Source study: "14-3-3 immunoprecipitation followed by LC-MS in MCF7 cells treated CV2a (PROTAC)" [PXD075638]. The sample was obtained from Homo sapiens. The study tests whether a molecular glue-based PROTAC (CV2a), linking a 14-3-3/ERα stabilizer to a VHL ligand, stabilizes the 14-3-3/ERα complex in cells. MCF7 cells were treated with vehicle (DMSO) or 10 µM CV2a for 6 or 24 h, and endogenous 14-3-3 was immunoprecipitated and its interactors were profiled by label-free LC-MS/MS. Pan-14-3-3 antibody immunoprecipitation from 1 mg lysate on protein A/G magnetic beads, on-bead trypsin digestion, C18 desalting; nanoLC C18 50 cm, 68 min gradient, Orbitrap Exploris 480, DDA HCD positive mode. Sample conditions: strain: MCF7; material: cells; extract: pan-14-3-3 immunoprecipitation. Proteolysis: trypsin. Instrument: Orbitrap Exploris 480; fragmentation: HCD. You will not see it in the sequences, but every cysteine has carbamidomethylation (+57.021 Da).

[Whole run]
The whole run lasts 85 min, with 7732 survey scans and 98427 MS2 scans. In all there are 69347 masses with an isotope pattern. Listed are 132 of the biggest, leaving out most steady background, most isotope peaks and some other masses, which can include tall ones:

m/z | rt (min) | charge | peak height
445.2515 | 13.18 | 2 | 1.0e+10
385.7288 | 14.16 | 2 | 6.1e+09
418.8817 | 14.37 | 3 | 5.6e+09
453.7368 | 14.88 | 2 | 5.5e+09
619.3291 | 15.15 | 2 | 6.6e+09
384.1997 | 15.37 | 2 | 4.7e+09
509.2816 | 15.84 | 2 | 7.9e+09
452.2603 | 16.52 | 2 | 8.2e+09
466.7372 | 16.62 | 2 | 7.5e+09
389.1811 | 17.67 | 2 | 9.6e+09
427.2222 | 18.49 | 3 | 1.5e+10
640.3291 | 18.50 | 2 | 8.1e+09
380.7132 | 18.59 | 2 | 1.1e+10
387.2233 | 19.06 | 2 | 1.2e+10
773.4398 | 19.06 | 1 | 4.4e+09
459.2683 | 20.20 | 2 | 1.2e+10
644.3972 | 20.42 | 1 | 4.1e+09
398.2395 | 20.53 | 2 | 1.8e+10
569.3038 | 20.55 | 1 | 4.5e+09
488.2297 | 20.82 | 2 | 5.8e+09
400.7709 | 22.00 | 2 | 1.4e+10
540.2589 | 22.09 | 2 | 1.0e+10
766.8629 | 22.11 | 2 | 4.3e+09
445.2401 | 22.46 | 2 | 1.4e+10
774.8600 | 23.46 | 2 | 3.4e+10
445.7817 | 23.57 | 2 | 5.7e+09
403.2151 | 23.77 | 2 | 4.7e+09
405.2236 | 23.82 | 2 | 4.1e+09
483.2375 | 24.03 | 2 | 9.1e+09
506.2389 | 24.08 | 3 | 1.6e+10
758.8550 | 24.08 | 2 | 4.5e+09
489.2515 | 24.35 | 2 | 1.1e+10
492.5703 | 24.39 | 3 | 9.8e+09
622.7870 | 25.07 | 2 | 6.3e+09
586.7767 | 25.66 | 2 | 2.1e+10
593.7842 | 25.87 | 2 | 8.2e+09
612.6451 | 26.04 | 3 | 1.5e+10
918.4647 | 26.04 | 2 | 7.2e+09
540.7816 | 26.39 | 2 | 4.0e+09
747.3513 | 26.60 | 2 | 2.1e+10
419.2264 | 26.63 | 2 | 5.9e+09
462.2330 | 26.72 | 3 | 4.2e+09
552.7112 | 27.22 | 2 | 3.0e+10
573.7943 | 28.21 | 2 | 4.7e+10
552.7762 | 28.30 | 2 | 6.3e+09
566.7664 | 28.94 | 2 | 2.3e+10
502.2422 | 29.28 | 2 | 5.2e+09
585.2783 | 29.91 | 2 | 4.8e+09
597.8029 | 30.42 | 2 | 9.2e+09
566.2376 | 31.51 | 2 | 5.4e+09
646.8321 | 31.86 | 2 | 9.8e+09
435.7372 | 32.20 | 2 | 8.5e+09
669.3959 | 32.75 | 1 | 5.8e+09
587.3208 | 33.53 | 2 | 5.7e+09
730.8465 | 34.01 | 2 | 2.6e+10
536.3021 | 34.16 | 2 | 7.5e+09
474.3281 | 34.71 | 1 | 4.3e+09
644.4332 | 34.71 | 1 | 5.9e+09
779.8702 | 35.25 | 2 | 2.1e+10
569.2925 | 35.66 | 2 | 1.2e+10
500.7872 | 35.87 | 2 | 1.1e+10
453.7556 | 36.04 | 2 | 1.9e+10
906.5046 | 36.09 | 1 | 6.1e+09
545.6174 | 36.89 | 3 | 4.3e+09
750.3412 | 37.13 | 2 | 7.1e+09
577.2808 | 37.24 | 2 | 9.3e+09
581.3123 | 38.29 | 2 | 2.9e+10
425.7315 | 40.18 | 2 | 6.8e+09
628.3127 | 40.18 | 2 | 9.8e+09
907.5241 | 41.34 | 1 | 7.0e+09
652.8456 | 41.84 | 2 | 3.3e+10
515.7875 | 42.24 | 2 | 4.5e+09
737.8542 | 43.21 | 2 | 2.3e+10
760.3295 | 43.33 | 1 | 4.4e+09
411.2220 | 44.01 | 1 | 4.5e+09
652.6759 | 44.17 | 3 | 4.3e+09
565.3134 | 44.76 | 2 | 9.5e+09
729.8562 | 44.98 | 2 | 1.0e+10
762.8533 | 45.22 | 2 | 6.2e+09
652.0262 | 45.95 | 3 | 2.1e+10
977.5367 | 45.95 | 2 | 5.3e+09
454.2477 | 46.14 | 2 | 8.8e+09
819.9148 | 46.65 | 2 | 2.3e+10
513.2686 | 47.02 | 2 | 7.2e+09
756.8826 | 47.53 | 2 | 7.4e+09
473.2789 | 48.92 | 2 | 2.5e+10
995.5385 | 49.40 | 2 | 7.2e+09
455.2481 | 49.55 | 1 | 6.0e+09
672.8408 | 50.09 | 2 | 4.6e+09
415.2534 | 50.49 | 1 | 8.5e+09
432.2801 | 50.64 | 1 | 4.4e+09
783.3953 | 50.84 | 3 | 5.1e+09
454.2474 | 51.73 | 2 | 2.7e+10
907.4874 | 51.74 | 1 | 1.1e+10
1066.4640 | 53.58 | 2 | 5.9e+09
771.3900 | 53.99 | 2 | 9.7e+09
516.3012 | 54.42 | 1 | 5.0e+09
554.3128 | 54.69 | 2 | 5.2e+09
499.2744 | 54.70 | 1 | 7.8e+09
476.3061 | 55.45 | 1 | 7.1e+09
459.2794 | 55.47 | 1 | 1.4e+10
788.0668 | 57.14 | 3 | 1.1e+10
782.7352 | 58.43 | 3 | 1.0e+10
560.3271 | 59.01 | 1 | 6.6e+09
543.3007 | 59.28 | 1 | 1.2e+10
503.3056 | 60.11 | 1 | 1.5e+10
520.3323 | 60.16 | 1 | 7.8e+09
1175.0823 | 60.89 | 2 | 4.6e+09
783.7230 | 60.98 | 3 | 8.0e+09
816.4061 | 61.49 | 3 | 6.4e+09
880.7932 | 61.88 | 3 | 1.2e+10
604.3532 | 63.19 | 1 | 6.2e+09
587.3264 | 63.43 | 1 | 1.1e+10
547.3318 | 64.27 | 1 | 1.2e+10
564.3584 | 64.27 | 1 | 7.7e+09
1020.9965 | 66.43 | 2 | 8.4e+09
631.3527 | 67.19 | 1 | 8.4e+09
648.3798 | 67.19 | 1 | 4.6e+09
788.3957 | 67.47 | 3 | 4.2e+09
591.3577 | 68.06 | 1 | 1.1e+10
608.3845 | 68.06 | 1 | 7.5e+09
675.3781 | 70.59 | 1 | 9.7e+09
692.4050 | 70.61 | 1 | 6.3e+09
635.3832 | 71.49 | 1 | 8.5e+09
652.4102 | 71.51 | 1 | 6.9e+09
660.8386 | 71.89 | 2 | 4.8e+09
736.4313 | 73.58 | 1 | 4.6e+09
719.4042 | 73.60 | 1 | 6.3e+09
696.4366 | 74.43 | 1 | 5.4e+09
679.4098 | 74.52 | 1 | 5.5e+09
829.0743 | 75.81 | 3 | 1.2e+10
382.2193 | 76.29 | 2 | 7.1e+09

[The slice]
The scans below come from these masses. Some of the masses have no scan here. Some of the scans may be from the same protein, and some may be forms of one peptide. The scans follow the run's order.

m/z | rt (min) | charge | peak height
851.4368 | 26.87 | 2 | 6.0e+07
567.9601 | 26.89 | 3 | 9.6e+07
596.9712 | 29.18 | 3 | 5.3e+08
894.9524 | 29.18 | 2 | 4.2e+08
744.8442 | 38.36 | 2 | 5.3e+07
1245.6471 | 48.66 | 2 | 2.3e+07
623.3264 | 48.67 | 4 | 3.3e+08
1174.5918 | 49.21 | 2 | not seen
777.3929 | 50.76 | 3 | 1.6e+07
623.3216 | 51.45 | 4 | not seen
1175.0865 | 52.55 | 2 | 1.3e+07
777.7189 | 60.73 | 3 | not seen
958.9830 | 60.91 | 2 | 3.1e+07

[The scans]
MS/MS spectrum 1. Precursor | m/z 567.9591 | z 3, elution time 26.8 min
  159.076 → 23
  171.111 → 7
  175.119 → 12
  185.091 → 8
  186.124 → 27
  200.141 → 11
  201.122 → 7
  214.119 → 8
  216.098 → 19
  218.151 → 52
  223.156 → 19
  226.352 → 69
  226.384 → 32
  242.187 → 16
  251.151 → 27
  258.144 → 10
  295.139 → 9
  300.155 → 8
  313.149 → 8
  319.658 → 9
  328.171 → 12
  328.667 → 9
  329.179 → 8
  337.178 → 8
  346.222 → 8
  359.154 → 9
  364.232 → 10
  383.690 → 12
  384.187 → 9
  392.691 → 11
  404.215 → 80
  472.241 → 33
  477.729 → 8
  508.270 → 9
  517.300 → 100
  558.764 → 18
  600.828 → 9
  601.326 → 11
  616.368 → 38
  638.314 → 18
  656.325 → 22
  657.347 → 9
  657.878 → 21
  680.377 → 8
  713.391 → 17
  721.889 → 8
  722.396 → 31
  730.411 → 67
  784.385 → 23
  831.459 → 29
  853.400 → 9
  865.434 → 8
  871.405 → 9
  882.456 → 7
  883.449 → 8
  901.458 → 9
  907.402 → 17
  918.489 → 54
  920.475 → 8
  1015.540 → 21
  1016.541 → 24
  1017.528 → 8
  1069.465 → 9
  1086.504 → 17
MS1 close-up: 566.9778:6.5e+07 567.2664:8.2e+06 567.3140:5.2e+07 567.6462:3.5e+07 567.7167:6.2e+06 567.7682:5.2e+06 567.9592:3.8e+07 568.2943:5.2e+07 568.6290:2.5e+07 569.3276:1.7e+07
Fragment ions: 185.091 = int. PS | 186.124 = int. NV-CO | 200.141 = y2-H2O | 201.122 = y2-NH3 | 214.119 = int. NV | 216.098 = int. SQ | 218.151 = y2 | 242.187 = b2 | 295.139 = int. PSQ-H2O | 300.155 = int. LGE | 313.149 = int. PSQ | 319.658 = b6-H2O++ | 328.667 = b6++ | 329.179 = y3-H2O | 359.154 = int. KDD | 383.690 = b7-H2O++ | 384.187 = b7-NH3++ | 392.691 = b7++ | 404.215 = y4 | 472.241 = b4 | 477.729 = b9-H2O++ | 517.300 = y5 | 616.368 = y6 | 638.314 = b6-H2O | 656.325 = b6 | 730.411 = y7 | 784.385 = b7 | 831.459 = y8 | 853.400 = b8-H2O | 901.458 = y9-NH3 | 918.489 = y9 | 1086.504 = b10
ID: LKDDPSQSTNVLGEAK
Est. probability: 99%
From: Immunoglobulin G-binding protein A (spa, P38507, Staphylococcus aureus), a common contaminant

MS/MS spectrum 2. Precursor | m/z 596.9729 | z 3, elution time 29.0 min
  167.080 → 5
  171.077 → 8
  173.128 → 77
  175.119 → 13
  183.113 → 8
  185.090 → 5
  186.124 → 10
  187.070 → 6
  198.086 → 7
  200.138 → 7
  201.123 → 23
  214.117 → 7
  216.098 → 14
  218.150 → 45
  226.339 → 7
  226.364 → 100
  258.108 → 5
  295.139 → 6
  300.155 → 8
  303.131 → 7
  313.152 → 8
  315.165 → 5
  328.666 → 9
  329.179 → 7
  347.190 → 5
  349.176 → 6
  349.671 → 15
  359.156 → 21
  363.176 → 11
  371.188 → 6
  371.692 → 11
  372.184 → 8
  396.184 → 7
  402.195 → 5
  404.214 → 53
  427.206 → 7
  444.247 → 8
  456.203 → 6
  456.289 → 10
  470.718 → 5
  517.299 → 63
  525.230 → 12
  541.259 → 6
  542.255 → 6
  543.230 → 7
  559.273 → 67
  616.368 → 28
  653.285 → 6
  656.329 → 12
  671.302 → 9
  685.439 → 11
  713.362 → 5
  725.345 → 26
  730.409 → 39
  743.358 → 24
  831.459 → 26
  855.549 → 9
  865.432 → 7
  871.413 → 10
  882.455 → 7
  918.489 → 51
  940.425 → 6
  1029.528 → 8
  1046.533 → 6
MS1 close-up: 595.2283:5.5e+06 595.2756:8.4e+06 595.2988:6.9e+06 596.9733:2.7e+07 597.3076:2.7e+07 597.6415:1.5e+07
Relative to scan 1, this peptide measures about 87.04 Da heavier. Recurring here: that scan's y2, y4, y5, y6, y7, y8 and y9. Moved by the same mass, divided by the ion's charge: scan 1's b4 to 559.273 (b5 here), b6 to 743.358 (b7 here), b6++ to 372.184 (b7++ here), b7 to 871.413 (b8 here).
Fragment ions: 167.080 = int. PS-H2O | 173.128 = a2 | 183.113 = b2-H2O | 185.090 = int. PS | 186.124 = int. NV-CO | 187.070 = int. GE | 198.086 = int. SQ-H2O | 200.138 = y2-H2O | 201.123 = b2 | 214.117 = int. NV | 216.098 = int. SQ | 218.150 = y2 | 258.108 = int. GEA | 295.139 = int. PSQ-H2O | 300.155 = int. LGE | 303.131 = int. SQS | 313.152 = int. PSQ | 315.165 = int. TNV | 328.666 = b6++ | 329.179 = y3-H2O | 347.190 = y3 | 359.156 = int. KDD | 363.176 = b7-H2O++ | 372.184 = b7++ | 404.214 = y4 | 427.206 = b8-H2O++ | 444.247 = b4 | 470.718 = b9-H2O++ | 517.299 = y5 | 541.259 = b5-H2O | 559.273 = b5 | 616.368 = y6 | 656.329 = b6 | 725.345 = b7-H2O | 730.409 = y7 | 743.358 = b7 | 831.459 = y8 | 871.413 = b8 | 918.489 = y9 | 1029.528 = y10-NH3
ID: SLKDDPSQSTNVLGEAK
Est. probability: 99%
From: Immunoglobulin G-binding protein A (spa, P38507, Staphylococcus aureus), a common contaminant

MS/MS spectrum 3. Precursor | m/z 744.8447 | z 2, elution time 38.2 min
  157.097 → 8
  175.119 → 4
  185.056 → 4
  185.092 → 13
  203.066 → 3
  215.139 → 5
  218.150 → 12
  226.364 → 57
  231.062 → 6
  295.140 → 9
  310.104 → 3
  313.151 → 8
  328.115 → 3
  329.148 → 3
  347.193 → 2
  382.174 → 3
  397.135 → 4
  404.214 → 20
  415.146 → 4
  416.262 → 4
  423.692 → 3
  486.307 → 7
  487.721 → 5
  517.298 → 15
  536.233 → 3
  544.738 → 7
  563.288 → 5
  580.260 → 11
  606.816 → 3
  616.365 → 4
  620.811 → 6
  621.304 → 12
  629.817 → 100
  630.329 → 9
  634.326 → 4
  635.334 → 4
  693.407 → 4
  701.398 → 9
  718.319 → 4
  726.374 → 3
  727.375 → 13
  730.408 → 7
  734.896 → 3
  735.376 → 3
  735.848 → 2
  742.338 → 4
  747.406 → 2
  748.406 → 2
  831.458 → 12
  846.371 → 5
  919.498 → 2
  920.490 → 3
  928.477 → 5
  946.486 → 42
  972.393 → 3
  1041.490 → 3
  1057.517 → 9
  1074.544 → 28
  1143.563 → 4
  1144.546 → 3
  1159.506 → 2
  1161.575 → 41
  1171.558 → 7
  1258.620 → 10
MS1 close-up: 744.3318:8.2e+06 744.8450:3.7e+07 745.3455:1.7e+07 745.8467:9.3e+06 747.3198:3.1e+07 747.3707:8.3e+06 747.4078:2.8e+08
Relative to scan 1, this peptide measures about 213.18 Da lighter. The peaks in common include that scan's y2, y4, y5, y6, y7 and y8.
Fragment ions: 157.097 = int. PS-CO | 185.092 = int. PS | 203.066 = a2 | 218.150 = y2 | 231.062 = b2 | 295.140 = int. PSQ-H2O | 310.104 = b3-H2O | 313.151 = int. PSQ | 328.115 = b3 | 347.193 = y3 | 397.135 = b4-H2O | 404.214 = y4 | 415.146 = b4 | 517.298 = y5 | 616.365 = y6 | 620.811 = y12-H2O++ | 621.304 = y12-NH3++ | 629.817 = y12++ | 730.408 = y7 | 831.458 = y8 | 928.477 = y9-H2O | 946.486 = y9 | 972.393 = b9 | 1057.517 = y10-NH3 | 1074.544 = y10 | 1143.563 = y11-H2O | 1144.546 = y11-NH3 | 1161.575 = y11 | 1258.620 = y12
ID: DDPSQS[+27.9949]TNVLGEAK
Est. probability: 90%
From: Immunoglobulin G-binding protein A (spa, P38507, Staphylococcus aureus), a common contaminant

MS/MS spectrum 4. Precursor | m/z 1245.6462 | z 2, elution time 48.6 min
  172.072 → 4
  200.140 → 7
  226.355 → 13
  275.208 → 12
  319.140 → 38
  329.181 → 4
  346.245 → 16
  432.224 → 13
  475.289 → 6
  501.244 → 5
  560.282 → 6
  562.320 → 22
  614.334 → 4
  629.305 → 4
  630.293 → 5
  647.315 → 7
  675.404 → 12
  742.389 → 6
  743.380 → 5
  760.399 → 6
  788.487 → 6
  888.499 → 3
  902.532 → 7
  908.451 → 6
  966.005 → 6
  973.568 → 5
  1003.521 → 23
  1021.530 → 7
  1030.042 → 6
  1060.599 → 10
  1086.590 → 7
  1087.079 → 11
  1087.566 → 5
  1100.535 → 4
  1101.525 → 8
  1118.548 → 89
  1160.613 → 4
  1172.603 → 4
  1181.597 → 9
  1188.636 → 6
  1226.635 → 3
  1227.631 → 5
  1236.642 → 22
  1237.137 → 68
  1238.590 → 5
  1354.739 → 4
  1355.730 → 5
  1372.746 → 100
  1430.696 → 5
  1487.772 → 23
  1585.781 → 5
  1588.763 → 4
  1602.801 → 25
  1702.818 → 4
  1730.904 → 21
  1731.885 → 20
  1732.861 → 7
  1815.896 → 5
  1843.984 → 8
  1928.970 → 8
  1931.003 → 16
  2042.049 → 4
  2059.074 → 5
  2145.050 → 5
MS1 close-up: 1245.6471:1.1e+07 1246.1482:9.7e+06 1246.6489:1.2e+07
Fragment ions: 172.072 = b2 | 200.140 = int. AK | 275.208 = y2 | 319.140 = b3 | 329.181 = int. IQS | 346.245 = y3 | 432.224 = b4 | 560.282 = b5 | 629.305 = b6-H2O | 630.293 = b6-NH3 | 647.315 = b6 | 742.389 = b7-H2O | 743.380 = b7-NH3 | 760.399 = b7 | 888.499 = b8 | 966.005 = y18++ | 973.568 = y9 | 1003.521 = b9 | 1021.530 = y19-NH3++ | 1030.042 = y19++ | 1060.599 = y10 | 1086.590 = y20++ | 1100.535 = b10-H2O | 1101.525 = b10-NH3 | 1118.548 = b10 | 1172.603 = b22++ | 1236.642 = p-H2O++ | 1237.137 = p-NH3++ | 1354.739 = y13-H2O | 1355.730 = y13-NH3 | 1372.746 = y13 | 1430.696 = b13 | 1487.772 = y14 | 1585.781 = y15-NH3 | 1602.801 = y15 | 1730.904 = y16 | 1843.984 = y17 | 1931.003 = y18 | 2042.049 = y19-NH3 | 2059.074 = y19 | 2145.050 = b20
ID: NGFIQSLKDDPSQSTNVLGE[+14.0157]AKK
Est. probability: 45%
From: Immunoglobulin G-binding protein A (spa, P38507, Staphylococcus aureus), a common contaminant, if the peptide is right

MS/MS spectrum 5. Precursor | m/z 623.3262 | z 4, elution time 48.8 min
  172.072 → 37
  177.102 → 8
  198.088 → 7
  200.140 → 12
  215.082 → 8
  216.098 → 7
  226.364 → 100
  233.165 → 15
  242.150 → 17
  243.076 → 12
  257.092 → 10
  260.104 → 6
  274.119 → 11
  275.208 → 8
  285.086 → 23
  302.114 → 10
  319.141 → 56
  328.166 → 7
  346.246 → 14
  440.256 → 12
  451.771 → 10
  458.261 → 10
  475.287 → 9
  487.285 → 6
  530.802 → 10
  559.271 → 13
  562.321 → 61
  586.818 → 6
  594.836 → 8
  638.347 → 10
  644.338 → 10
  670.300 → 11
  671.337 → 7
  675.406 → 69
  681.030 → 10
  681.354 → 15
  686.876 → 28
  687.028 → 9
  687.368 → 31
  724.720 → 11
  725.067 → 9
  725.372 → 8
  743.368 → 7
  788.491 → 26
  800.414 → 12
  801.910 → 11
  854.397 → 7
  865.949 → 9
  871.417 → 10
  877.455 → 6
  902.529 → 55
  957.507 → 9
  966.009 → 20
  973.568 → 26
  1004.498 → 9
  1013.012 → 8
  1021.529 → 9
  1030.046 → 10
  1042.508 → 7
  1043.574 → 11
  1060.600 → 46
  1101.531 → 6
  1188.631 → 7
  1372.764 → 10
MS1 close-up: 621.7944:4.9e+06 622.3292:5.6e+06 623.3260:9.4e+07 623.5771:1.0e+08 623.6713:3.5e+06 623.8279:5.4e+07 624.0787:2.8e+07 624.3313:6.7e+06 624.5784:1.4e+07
Fragment ions: 172.072 = b2 | 275.208 = y2 | 302.114 = b3-NH3 | 319.141 = b3 | 346.246 = y3 | 458.261 = y13+++ | 487.285 = y9++ | 530.802 = y10++ | 594.836 = y11++ | 638.347 = y12++ | 644.338 = y18+++ | 686.876 = y13++ | 687.028 = y19+++ | 724.720 = y20+++ | 743.368 = b7-NH3 | 801.910 = y15++ | 865.949 = y16++ | 957.507 = y18-NH3++ | 966.009 = y18++ | 973.568 = y9 | 1021.529 = y19-NH3++ | 1030.046 = y19++ | 1043.574 = y10-NH3 | 1060.600 = y10 | 1101.531 = b10-NH3 | 1188.631 = y22++ | 1372.764 = y13
ID: NGFIQSLKDDPSQSTNVLGE[+14.0157]AKK
Est. probability: 45%
From: Immunoglobulin G-binding protein A (spa, P38507, Staphylococcus aureus), a common contaminant, if the peptide is right

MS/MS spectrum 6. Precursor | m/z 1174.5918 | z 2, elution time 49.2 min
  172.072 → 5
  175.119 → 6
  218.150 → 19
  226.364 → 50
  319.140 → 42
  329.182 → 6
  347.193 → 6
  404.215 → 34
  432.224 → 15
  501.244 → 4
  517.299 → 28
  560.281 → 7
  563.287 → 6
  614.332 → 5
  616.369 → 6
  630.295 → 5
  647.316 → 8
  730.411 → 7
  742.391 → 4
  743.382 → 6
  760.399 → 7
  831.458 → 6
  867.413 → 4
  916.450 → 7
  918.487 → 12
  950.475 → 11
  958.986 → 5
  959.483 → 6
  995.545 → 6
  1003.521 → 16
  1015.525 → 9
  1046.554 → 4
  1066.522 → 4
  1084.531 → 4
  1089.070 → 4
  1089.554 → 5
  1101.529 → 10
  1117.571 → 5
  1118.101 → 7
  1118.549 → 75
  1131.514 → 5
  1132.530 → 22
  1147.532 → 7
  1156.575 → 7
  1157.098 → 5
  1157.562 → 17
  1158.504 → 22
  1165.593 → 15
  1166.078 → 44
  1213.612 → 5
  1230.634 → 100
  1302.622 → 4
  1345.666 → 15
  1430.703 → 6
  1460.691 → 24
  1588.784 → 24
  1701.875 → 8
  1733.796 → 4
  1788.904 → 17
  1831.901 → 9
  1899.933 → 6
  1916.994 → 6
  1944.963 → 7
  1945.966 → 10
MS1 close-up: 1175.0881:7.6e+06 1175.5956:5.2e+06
Relative to scan 2, this peptide measures about 559.27 Da heavier. Recurring here: scan 2's y2, y3, y4, y5, y6, y7, y8 and y9. Moved by the same mass: scan 2's b2 to 760.399 (b7 here), b4 to 1003.521 (b9 here), b5 to 1118.549 (b10 here), b7 to 1302.622 (b12 here), b8 to 1430.703 (b13 here).
Fragment ions: 172.072 = b2 | 218.150 = y2 | 319.140 = b3 | 329.182 = y3-H2O | 347.193 = y3 | 404.215 = y4 | 432.224 = b4 | 517.299 = y5 | 560.281 = b5 | 616.369 = y6 | 630.295 = b6-NH3 | 647.316 = b6 | 730.411 = y7 | 742.391 = b7-H2O | 743.382 = b7-NH3 | 760.399 = b7 | 831.458 = y8 | 916.450 = b17++ | 918.487 = y9 | 950.475 = y18-NH3++ | 958.986 = y18++ | 959.483 = y18++ iso1 | 1003.521 = b9 | 1015.525 = y19++ | 1046.554 = y10 | 1089.070 = y20++ | 1101.529 = b21++ | 1117.571 = y21++ | 1118.549 = b10 | 1165.593 = p-H2O++ | 1166.078 = p-NH3++ | 1213.612 = y12-NH3 | 1230.634 = y12 | 1302.622 = b12 | 1345.666 = y13 | 1430.703 = b13 | 1460.691 = y14 | 1588.784 = y15 | 1701.875 = y16 | 1788.904 = y17 | 1831.901 = b17 | 1899.933 = y18-NH3 | 1944.963 = b18 | 1945.966 = b18 iso1
ID: NGFIQSLKDDPSQSTNVLGEAK
Est. probability: 99%
From: Immunoglobulin G-binding protein A (spa, P38507, Staphylococcus aureus), a common contaminant

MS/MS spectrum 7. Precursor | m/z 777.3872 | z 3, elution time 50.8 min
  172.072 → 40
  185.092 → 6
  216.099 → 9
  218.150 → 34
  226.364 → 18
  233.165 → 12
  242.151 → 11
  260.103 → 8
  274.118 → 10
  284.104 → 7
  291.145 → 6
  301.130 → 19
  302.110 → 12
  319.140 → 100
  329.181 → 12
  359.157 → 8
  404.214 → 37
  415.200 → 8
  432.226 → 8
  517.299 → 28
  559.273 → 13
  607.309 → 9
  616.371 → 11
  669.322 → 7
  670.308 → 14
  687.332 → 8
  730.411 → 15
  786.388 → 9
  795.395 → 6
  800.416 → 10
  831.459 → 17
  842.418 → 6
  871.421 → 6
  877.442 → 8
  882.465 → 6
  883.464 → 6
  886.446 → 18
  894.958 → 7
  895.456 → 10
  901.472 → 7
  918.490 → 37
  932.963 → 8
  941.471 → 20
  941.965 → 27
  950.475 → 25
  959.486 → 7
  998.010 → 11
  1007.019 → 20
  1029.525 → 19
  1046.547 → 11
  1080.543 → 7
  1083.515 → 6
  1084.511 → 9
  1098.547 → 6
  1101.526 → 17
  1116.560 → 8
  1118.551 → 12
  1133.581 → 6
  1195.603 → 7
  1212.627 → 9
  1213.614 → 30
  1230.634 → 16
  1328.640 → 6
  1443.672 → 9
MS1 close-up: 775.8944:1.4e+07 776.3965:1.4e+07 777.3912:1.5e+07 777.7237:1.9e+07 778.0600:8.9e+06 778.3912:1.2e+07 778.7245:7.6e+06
Fragment ions: 172.072 = b2 | 216.099 = int. QS | 218.150 = y2 | 242.151 = int. IQ | 291.145 = a3 | 301.130 = b3-H2O | 302.110 = b3-NH3 | 319.140 = b3 | 329.181 = y3-H2O | 359.157 = int. KDD | 404.214 = y4 | 415.200 = b4-NH3 | 432.226 = b4 | 517.299 = y5 | 616.371 = y6 | 730.411 = y7 | 831.459 = y8 | 877.442 = y17-NH3++ | 901.472 = y9-NH3 | 918.490 = y9 | 941.471 = y18-NH3++ | 941.965 = y18-NH3++ iso1 | 998.010 = y19-NH3++ | 1029.525 = y10-NH3 | 1046.547 = y10 | 1098.547 = y11-NH3 | 1101.526 = b10-NH3 | 1118.551 = b10 | 1195.603 = y12-NH3 | 1212.627 = y12
ID: NGFIQSLKDDPS[-18.0106]QSTNVLGEAK
Est. probability: 20%
Alternatives: NGFIQS[-18.0106]LKDDPSQSTNVLGEAK (20%); NGFIQSLKD[-18.0106]DPSQSTNVLGEAK (15%); NGFIQSLKDD[-18.0106]PSQSTNVLGEAK (15%)
Positional isomers that this scan does not fully resolve.
From: Immunoglobulin G-binding protein A (spa, P38507, Staphylococcus aureus), a common contaminant, if the peptide is right

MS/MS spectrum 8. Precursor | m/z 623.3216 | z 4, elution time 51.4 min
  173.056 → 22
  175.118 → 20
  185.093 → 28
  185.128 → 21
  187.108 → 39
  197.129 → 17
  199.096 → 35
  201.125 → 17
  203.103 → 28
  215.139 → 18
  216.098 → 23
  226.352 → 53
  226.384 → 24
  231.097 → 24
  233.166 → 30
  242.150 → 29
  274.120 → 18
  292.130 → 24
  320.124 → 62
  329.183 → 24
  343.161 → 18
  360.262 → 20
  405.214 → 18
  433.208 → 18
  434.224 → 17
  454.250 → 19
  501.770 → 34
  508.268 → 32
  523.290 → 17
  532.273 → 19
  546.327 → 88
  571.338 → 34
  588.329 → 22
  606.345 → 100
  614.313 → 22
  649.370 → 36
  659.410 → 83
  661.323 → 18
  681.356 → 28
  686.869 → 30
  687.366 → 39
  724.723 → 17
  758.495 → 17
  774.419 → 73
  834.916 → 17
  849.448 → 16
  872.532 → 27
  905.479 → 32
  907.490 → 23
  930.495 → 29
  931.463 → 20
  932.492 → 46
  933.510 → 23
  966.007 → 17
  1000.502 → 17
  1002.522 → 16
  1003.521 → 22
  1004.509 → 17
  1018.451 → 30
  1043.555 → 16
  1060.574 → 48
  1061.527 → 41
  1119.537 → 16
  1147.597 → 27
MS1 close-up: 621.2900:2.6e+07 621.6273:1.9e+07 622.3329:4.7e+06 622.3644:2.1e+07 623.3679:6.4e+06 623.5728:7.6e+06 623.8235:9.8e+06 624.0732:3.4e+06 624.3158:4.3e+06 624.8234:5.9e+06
Fragment ions: 360.262 = y3 | 546.327 = y5 | 659.410 = y6 | 686.869 = y13++ | 687.366 = y13++ iso1 | 724.723 = y20+++ | 872.532 = y8 | 966.007 = y18++ | 1003.521 = b9
ID: NGFIQSLKDDPSQSTNVLGEAK[+14.0157]K
Est. probability: 30%
From: Immunoglobulin G-binding protein A (spa, P38507, Staphylococcus aureus), a common contaminant, if the peptide is right

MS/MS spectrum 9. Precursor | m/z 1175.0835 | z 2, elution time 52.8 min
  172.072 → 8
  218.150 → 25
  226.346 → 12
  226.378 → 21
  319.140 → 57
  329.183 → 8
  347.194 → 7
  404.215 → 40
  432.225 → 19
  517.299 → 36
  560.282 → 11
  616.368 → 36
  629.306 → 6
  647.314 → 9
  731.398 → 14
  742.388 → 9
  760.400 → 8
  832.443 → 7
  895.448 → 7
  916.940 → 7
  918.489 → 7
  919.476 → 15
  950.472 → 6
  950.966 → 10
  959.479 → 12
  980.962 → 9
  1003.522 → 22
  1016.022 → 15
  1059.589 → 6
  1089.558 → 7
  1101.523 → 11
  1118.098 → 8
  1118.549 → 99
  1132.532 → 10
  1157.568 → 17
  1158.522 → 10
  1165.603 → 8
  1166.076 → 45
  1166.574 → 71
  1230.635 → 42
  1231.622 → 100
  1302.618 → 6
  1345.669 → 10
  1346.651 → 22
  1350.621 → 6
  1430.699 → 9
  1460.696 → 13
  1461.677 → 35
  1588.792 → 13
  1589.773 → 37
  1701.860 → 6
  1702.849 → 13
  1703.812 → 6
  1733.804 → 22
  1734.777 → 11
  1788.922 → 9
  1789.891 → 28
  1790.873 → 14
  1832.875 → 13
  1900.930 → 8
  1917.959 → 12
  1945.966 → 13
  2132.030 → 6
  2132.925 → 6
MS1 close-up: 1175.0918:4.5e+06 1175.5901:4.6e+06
Against scan 6, the neutral mass is about 0.98 Da heavier. The peaks in common include that scan's b9, b10, b13, y2, y3, y4, y5 and y6. Shifted by that mass, divided by the ion's charge: that scan's b17 to 1832.875, b17++ to 916.940, b18 to 1945.966, y7 to 731.398, y8 to 832.443.
Fragment ions: 172.072 = b2 | 218.150 = y2 | 319.140 = b3 | 329.183 = y3-H2O | 347.194 = y3 | 404.215 = y4 | 432.225 = b4 | 517.299 = y5 | 560.282 = b5 | 616.368 = y6 | 629.306 = b6-H2O | 647.314 = b6 | 731.398 = y7 | 742.388 = b7-H2O | 760.400 = b7 | 832.443 = y8 | 895.448 = y17++ | 916.940 = b17++ | 919.476 = y9 | 950.472 = y18-H2O++ | 950.966 = y18-NH3++ | 959.479 = y18++ | 1003.522 = b9 | 1016.022 = y19++ | 1089.558 = y20++ | 1101.523 = b10-NH3 | 1118.549 = b10 | 1166.076 = p-H2O++ | 1166.574 = p-NH3++ | 1231.622 = y12 | 1346.651 = y13 | 1430.699 = b13 | 1461.677 = y14 | 1589.773 = y15 | 1702.849 = y16 | 1733.804 = b16 | 1789.891 = y17 | 1832.875 = b17 | 1900.930 = y18-NH3 | 1917.959 = y18 | 1945.966 = b18 | 2132.030 = b20
ID: NGFIQSLKDDPSQSTN[+0.9840]VLGEAK
Est. probability: 99%
From: Immunoglobulin G-binding protein A (spa, P38507, Staphylococcus aureus), a common contaminant

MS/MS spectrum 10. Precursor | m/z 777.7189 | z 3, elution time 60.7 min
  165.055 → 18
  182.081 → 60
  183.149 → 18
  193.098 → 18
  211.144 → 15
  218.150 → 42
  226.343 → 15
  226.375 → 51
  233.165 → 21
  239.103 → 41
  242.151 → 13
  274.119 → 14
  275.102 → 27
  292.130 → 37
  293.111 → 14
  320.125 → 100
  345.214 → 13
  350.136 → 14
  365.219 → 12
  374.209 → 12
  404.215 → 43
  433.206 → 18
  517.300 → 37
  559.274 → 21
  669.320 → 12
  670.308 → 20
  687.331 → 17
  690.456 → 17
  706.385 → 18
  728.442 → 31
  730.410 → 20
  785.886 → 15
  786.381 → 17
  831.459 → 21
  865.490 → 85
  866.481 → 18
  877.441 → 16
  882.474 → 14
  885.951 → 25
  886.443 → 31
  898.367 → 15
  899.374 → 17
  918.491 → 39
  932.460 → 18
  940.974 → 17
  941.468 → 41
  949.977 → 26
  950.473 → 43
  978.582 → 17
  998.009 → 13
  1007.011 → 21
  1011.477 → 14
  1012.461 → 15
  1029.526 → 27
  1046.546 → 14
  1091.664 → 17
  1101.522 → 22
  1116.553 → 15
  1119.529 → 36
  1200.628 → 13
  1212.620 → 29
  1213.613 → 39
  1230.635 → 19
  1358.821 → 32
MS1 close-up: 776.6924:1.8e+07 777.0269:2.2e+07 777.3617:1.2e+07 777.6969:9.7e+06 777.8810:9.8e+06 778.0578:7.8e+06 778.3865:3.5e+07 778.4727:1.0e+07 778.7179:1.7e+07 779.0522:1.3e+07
Fragment ions: nothing assigned
ID: no confident match

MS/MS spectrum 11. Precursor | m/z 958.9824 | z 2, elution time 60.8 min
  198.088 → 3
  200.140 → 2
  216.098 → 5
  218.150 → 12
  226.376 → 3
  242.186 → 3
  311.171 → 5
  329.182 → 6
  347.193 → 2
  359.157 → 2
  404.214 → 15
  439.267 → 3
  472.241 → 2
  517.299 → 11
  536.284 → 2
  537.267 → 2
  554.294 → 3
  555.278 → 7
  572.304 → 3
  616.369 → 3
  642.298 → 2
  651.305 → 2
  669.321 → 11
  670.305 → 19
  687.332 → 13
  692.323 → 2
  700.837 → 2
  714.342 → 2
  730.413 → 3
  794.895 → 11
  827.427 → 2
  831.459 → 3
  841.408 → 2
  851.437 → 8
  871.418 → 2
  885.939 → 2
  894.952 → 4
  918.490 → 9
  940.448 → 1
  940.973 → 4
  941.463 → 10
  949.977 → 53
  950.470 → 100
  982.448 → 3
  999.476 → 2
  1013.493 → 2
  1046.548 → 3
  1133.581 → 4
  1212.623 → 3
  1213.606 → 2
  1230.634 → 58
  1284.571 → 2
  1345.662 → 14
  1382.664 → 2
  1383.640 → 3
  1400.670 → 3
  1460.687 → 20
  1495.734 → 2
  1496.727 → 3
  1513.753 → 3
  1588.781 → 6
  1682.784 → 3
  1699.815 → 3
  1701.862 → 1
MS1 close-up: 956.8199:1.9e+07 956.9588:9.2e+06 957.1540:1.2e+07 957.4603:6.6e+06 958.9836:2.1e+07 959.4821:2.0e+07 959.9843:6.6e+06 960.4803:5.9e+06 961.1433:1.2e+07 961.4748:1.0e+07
Compared with scan 2, the neutral mass is about 128.05 Da heavier. The peaks in common include scan 2's y2, y3, y4, y5, y6, y7, y8 and y9. Shifted by that mass: that scan's b2 to 329.182 (b3 here), b4 to 572.304 (b5 here), b5 to 687.332 (b6 here), b7 to 871.418 (b8 here), b8 to 999.476 (b9 here).
Fragment ions: 198.088 = b2-H2O | 200.140 = y2-H2O | 216.098 = b2 | 218.150 = y2 | 242.186 = int. LK | 311.171 = b3-H2O | 329.182 = b3 | 347.193 = y3 | 359.157 = int. KDD | 404.214 = y4 | 439.267 = b4-H2O | 472.241 = int. LKDD | 517.299 = y5 | 554.294 = b5-H2O | 555.278 = b5-NH3 | 572.304 = b5 | 616.369 = y6 | 642.298 = b12-H2O++ | 651.305 = b12++ | 669.321 = b6-H2O | 670.305 = b6-NH3 | 687.332 = b6 | 692.323 = b13-NH3++ | 700.837 = b13++ | 730.413 = y7 | 794.895 = y15++ | 831.459 = y8 | 841.408 = b16-H2O++ | 851.437 = y16++ | 871.418 = b8 | 894.952 = y17++ | 918.490 = y9 | 949.977 = p-H2O++ | 950.470 = p-NH3++ | 982.448 = b9-NH3 | 999.476 = b9 | 1046.548 = y10 | 1133.581 = y11 | 1212.623 = y12-H2O | 1213.606 = y12-NH3 | 1230.634 = y12 | 1284.571 = b12-NH3 | 1345.662 = y13 | 1382.664 = b13-H2O | 1383.640 = b13-NH3 | 1400.670 = b13 | 1460.687 = y14 | 1495.734 = b14-H2O | 1496.727 = b14-NH3 | 1513.753 = b14 | 1588.781 = y15 | 1682.784 = b16-NH3 | 1699.815 = b16 | 1701.862 = y16
ID: QSLKDDPSQSTNVLGEAK
Est. probability: 99%
From: Immunoglobulin G-binding protein A (spa, P38507, Staphylococcus aureus), a common contaminant

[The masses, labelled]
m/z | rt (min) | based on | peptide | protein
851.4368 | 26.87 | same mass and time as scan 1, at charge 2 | LKDDPSQSTNVLGEAK | spa of Staphylococcus aureus, a contaminant
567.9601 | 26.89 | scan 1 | LKDDPSQSTNVLGEAK | spa of Staphylococcus aureus, a contaminant
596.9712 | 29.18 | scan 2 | SLKDDPSQSTNVLGEAK | spa of Staphylococcus aureus, a contaminant
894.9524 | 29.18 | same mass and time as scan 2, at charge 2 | SLKDDPSQSTNVLGEAK | spa of Staphylococcus aureus, a contaminant
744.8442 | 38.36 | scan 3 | DDPSQS[+27.9949]TNVLGEAK | spa of Staphylococcus aureus, a contaminant
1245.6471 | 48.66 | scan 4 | NGFIQSLKDDPSQSTNVLGE[+14.0157]AKK (only a guess) | spa of Staphylococcus aureus, a contaminant, if the peptide is right
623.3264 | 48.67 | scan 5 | NGFIQSLKDDPSQSTNVLGE[+14.0157]AKK (only a guess) | spa of Staphylococcus aureus, a contaminant, if the peptide is right
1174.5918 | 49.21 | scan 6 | NGFIQSLKDDPSQSTNVLGEAK | spa of Staphylococcus aureus, a contaminant
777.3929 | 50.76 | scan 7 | NGFIQSLKDDPS[-18.0106]QSTNVLGEAK (only a guess) | spa of Staphylococcus aureus, a contaminant, if the peptide is right
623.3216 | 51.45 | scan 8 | NGFIQSLKDDPSQSTNVLGEAK[+14.0157]K (only a guess) | spa of Staphylococcus aureus, a contaminant, if the peptide is right
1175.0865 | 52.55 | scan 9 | NGFIQSLKDDPSQSTN[+0.9840]VLGEAK | spa of Staphylococcus aureus, a contaminant
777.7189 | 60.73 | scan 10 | unassigned | -
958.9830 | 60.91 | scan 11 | QSLKDDPSQSTNVLGEAK | spa of Staphylococcus aureus, a contaminant

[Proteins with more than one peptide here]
- Scans 1, 2, 3, 6, 9 and 11: 5 peptides of Immunoglobulin G-binding protein A (spa, P38507, Staphylococcus aureus), a common contaminant. These scans cover residues 123-144 of its 508 residues. Scans 4, 5, 7 and 8 may belong here too.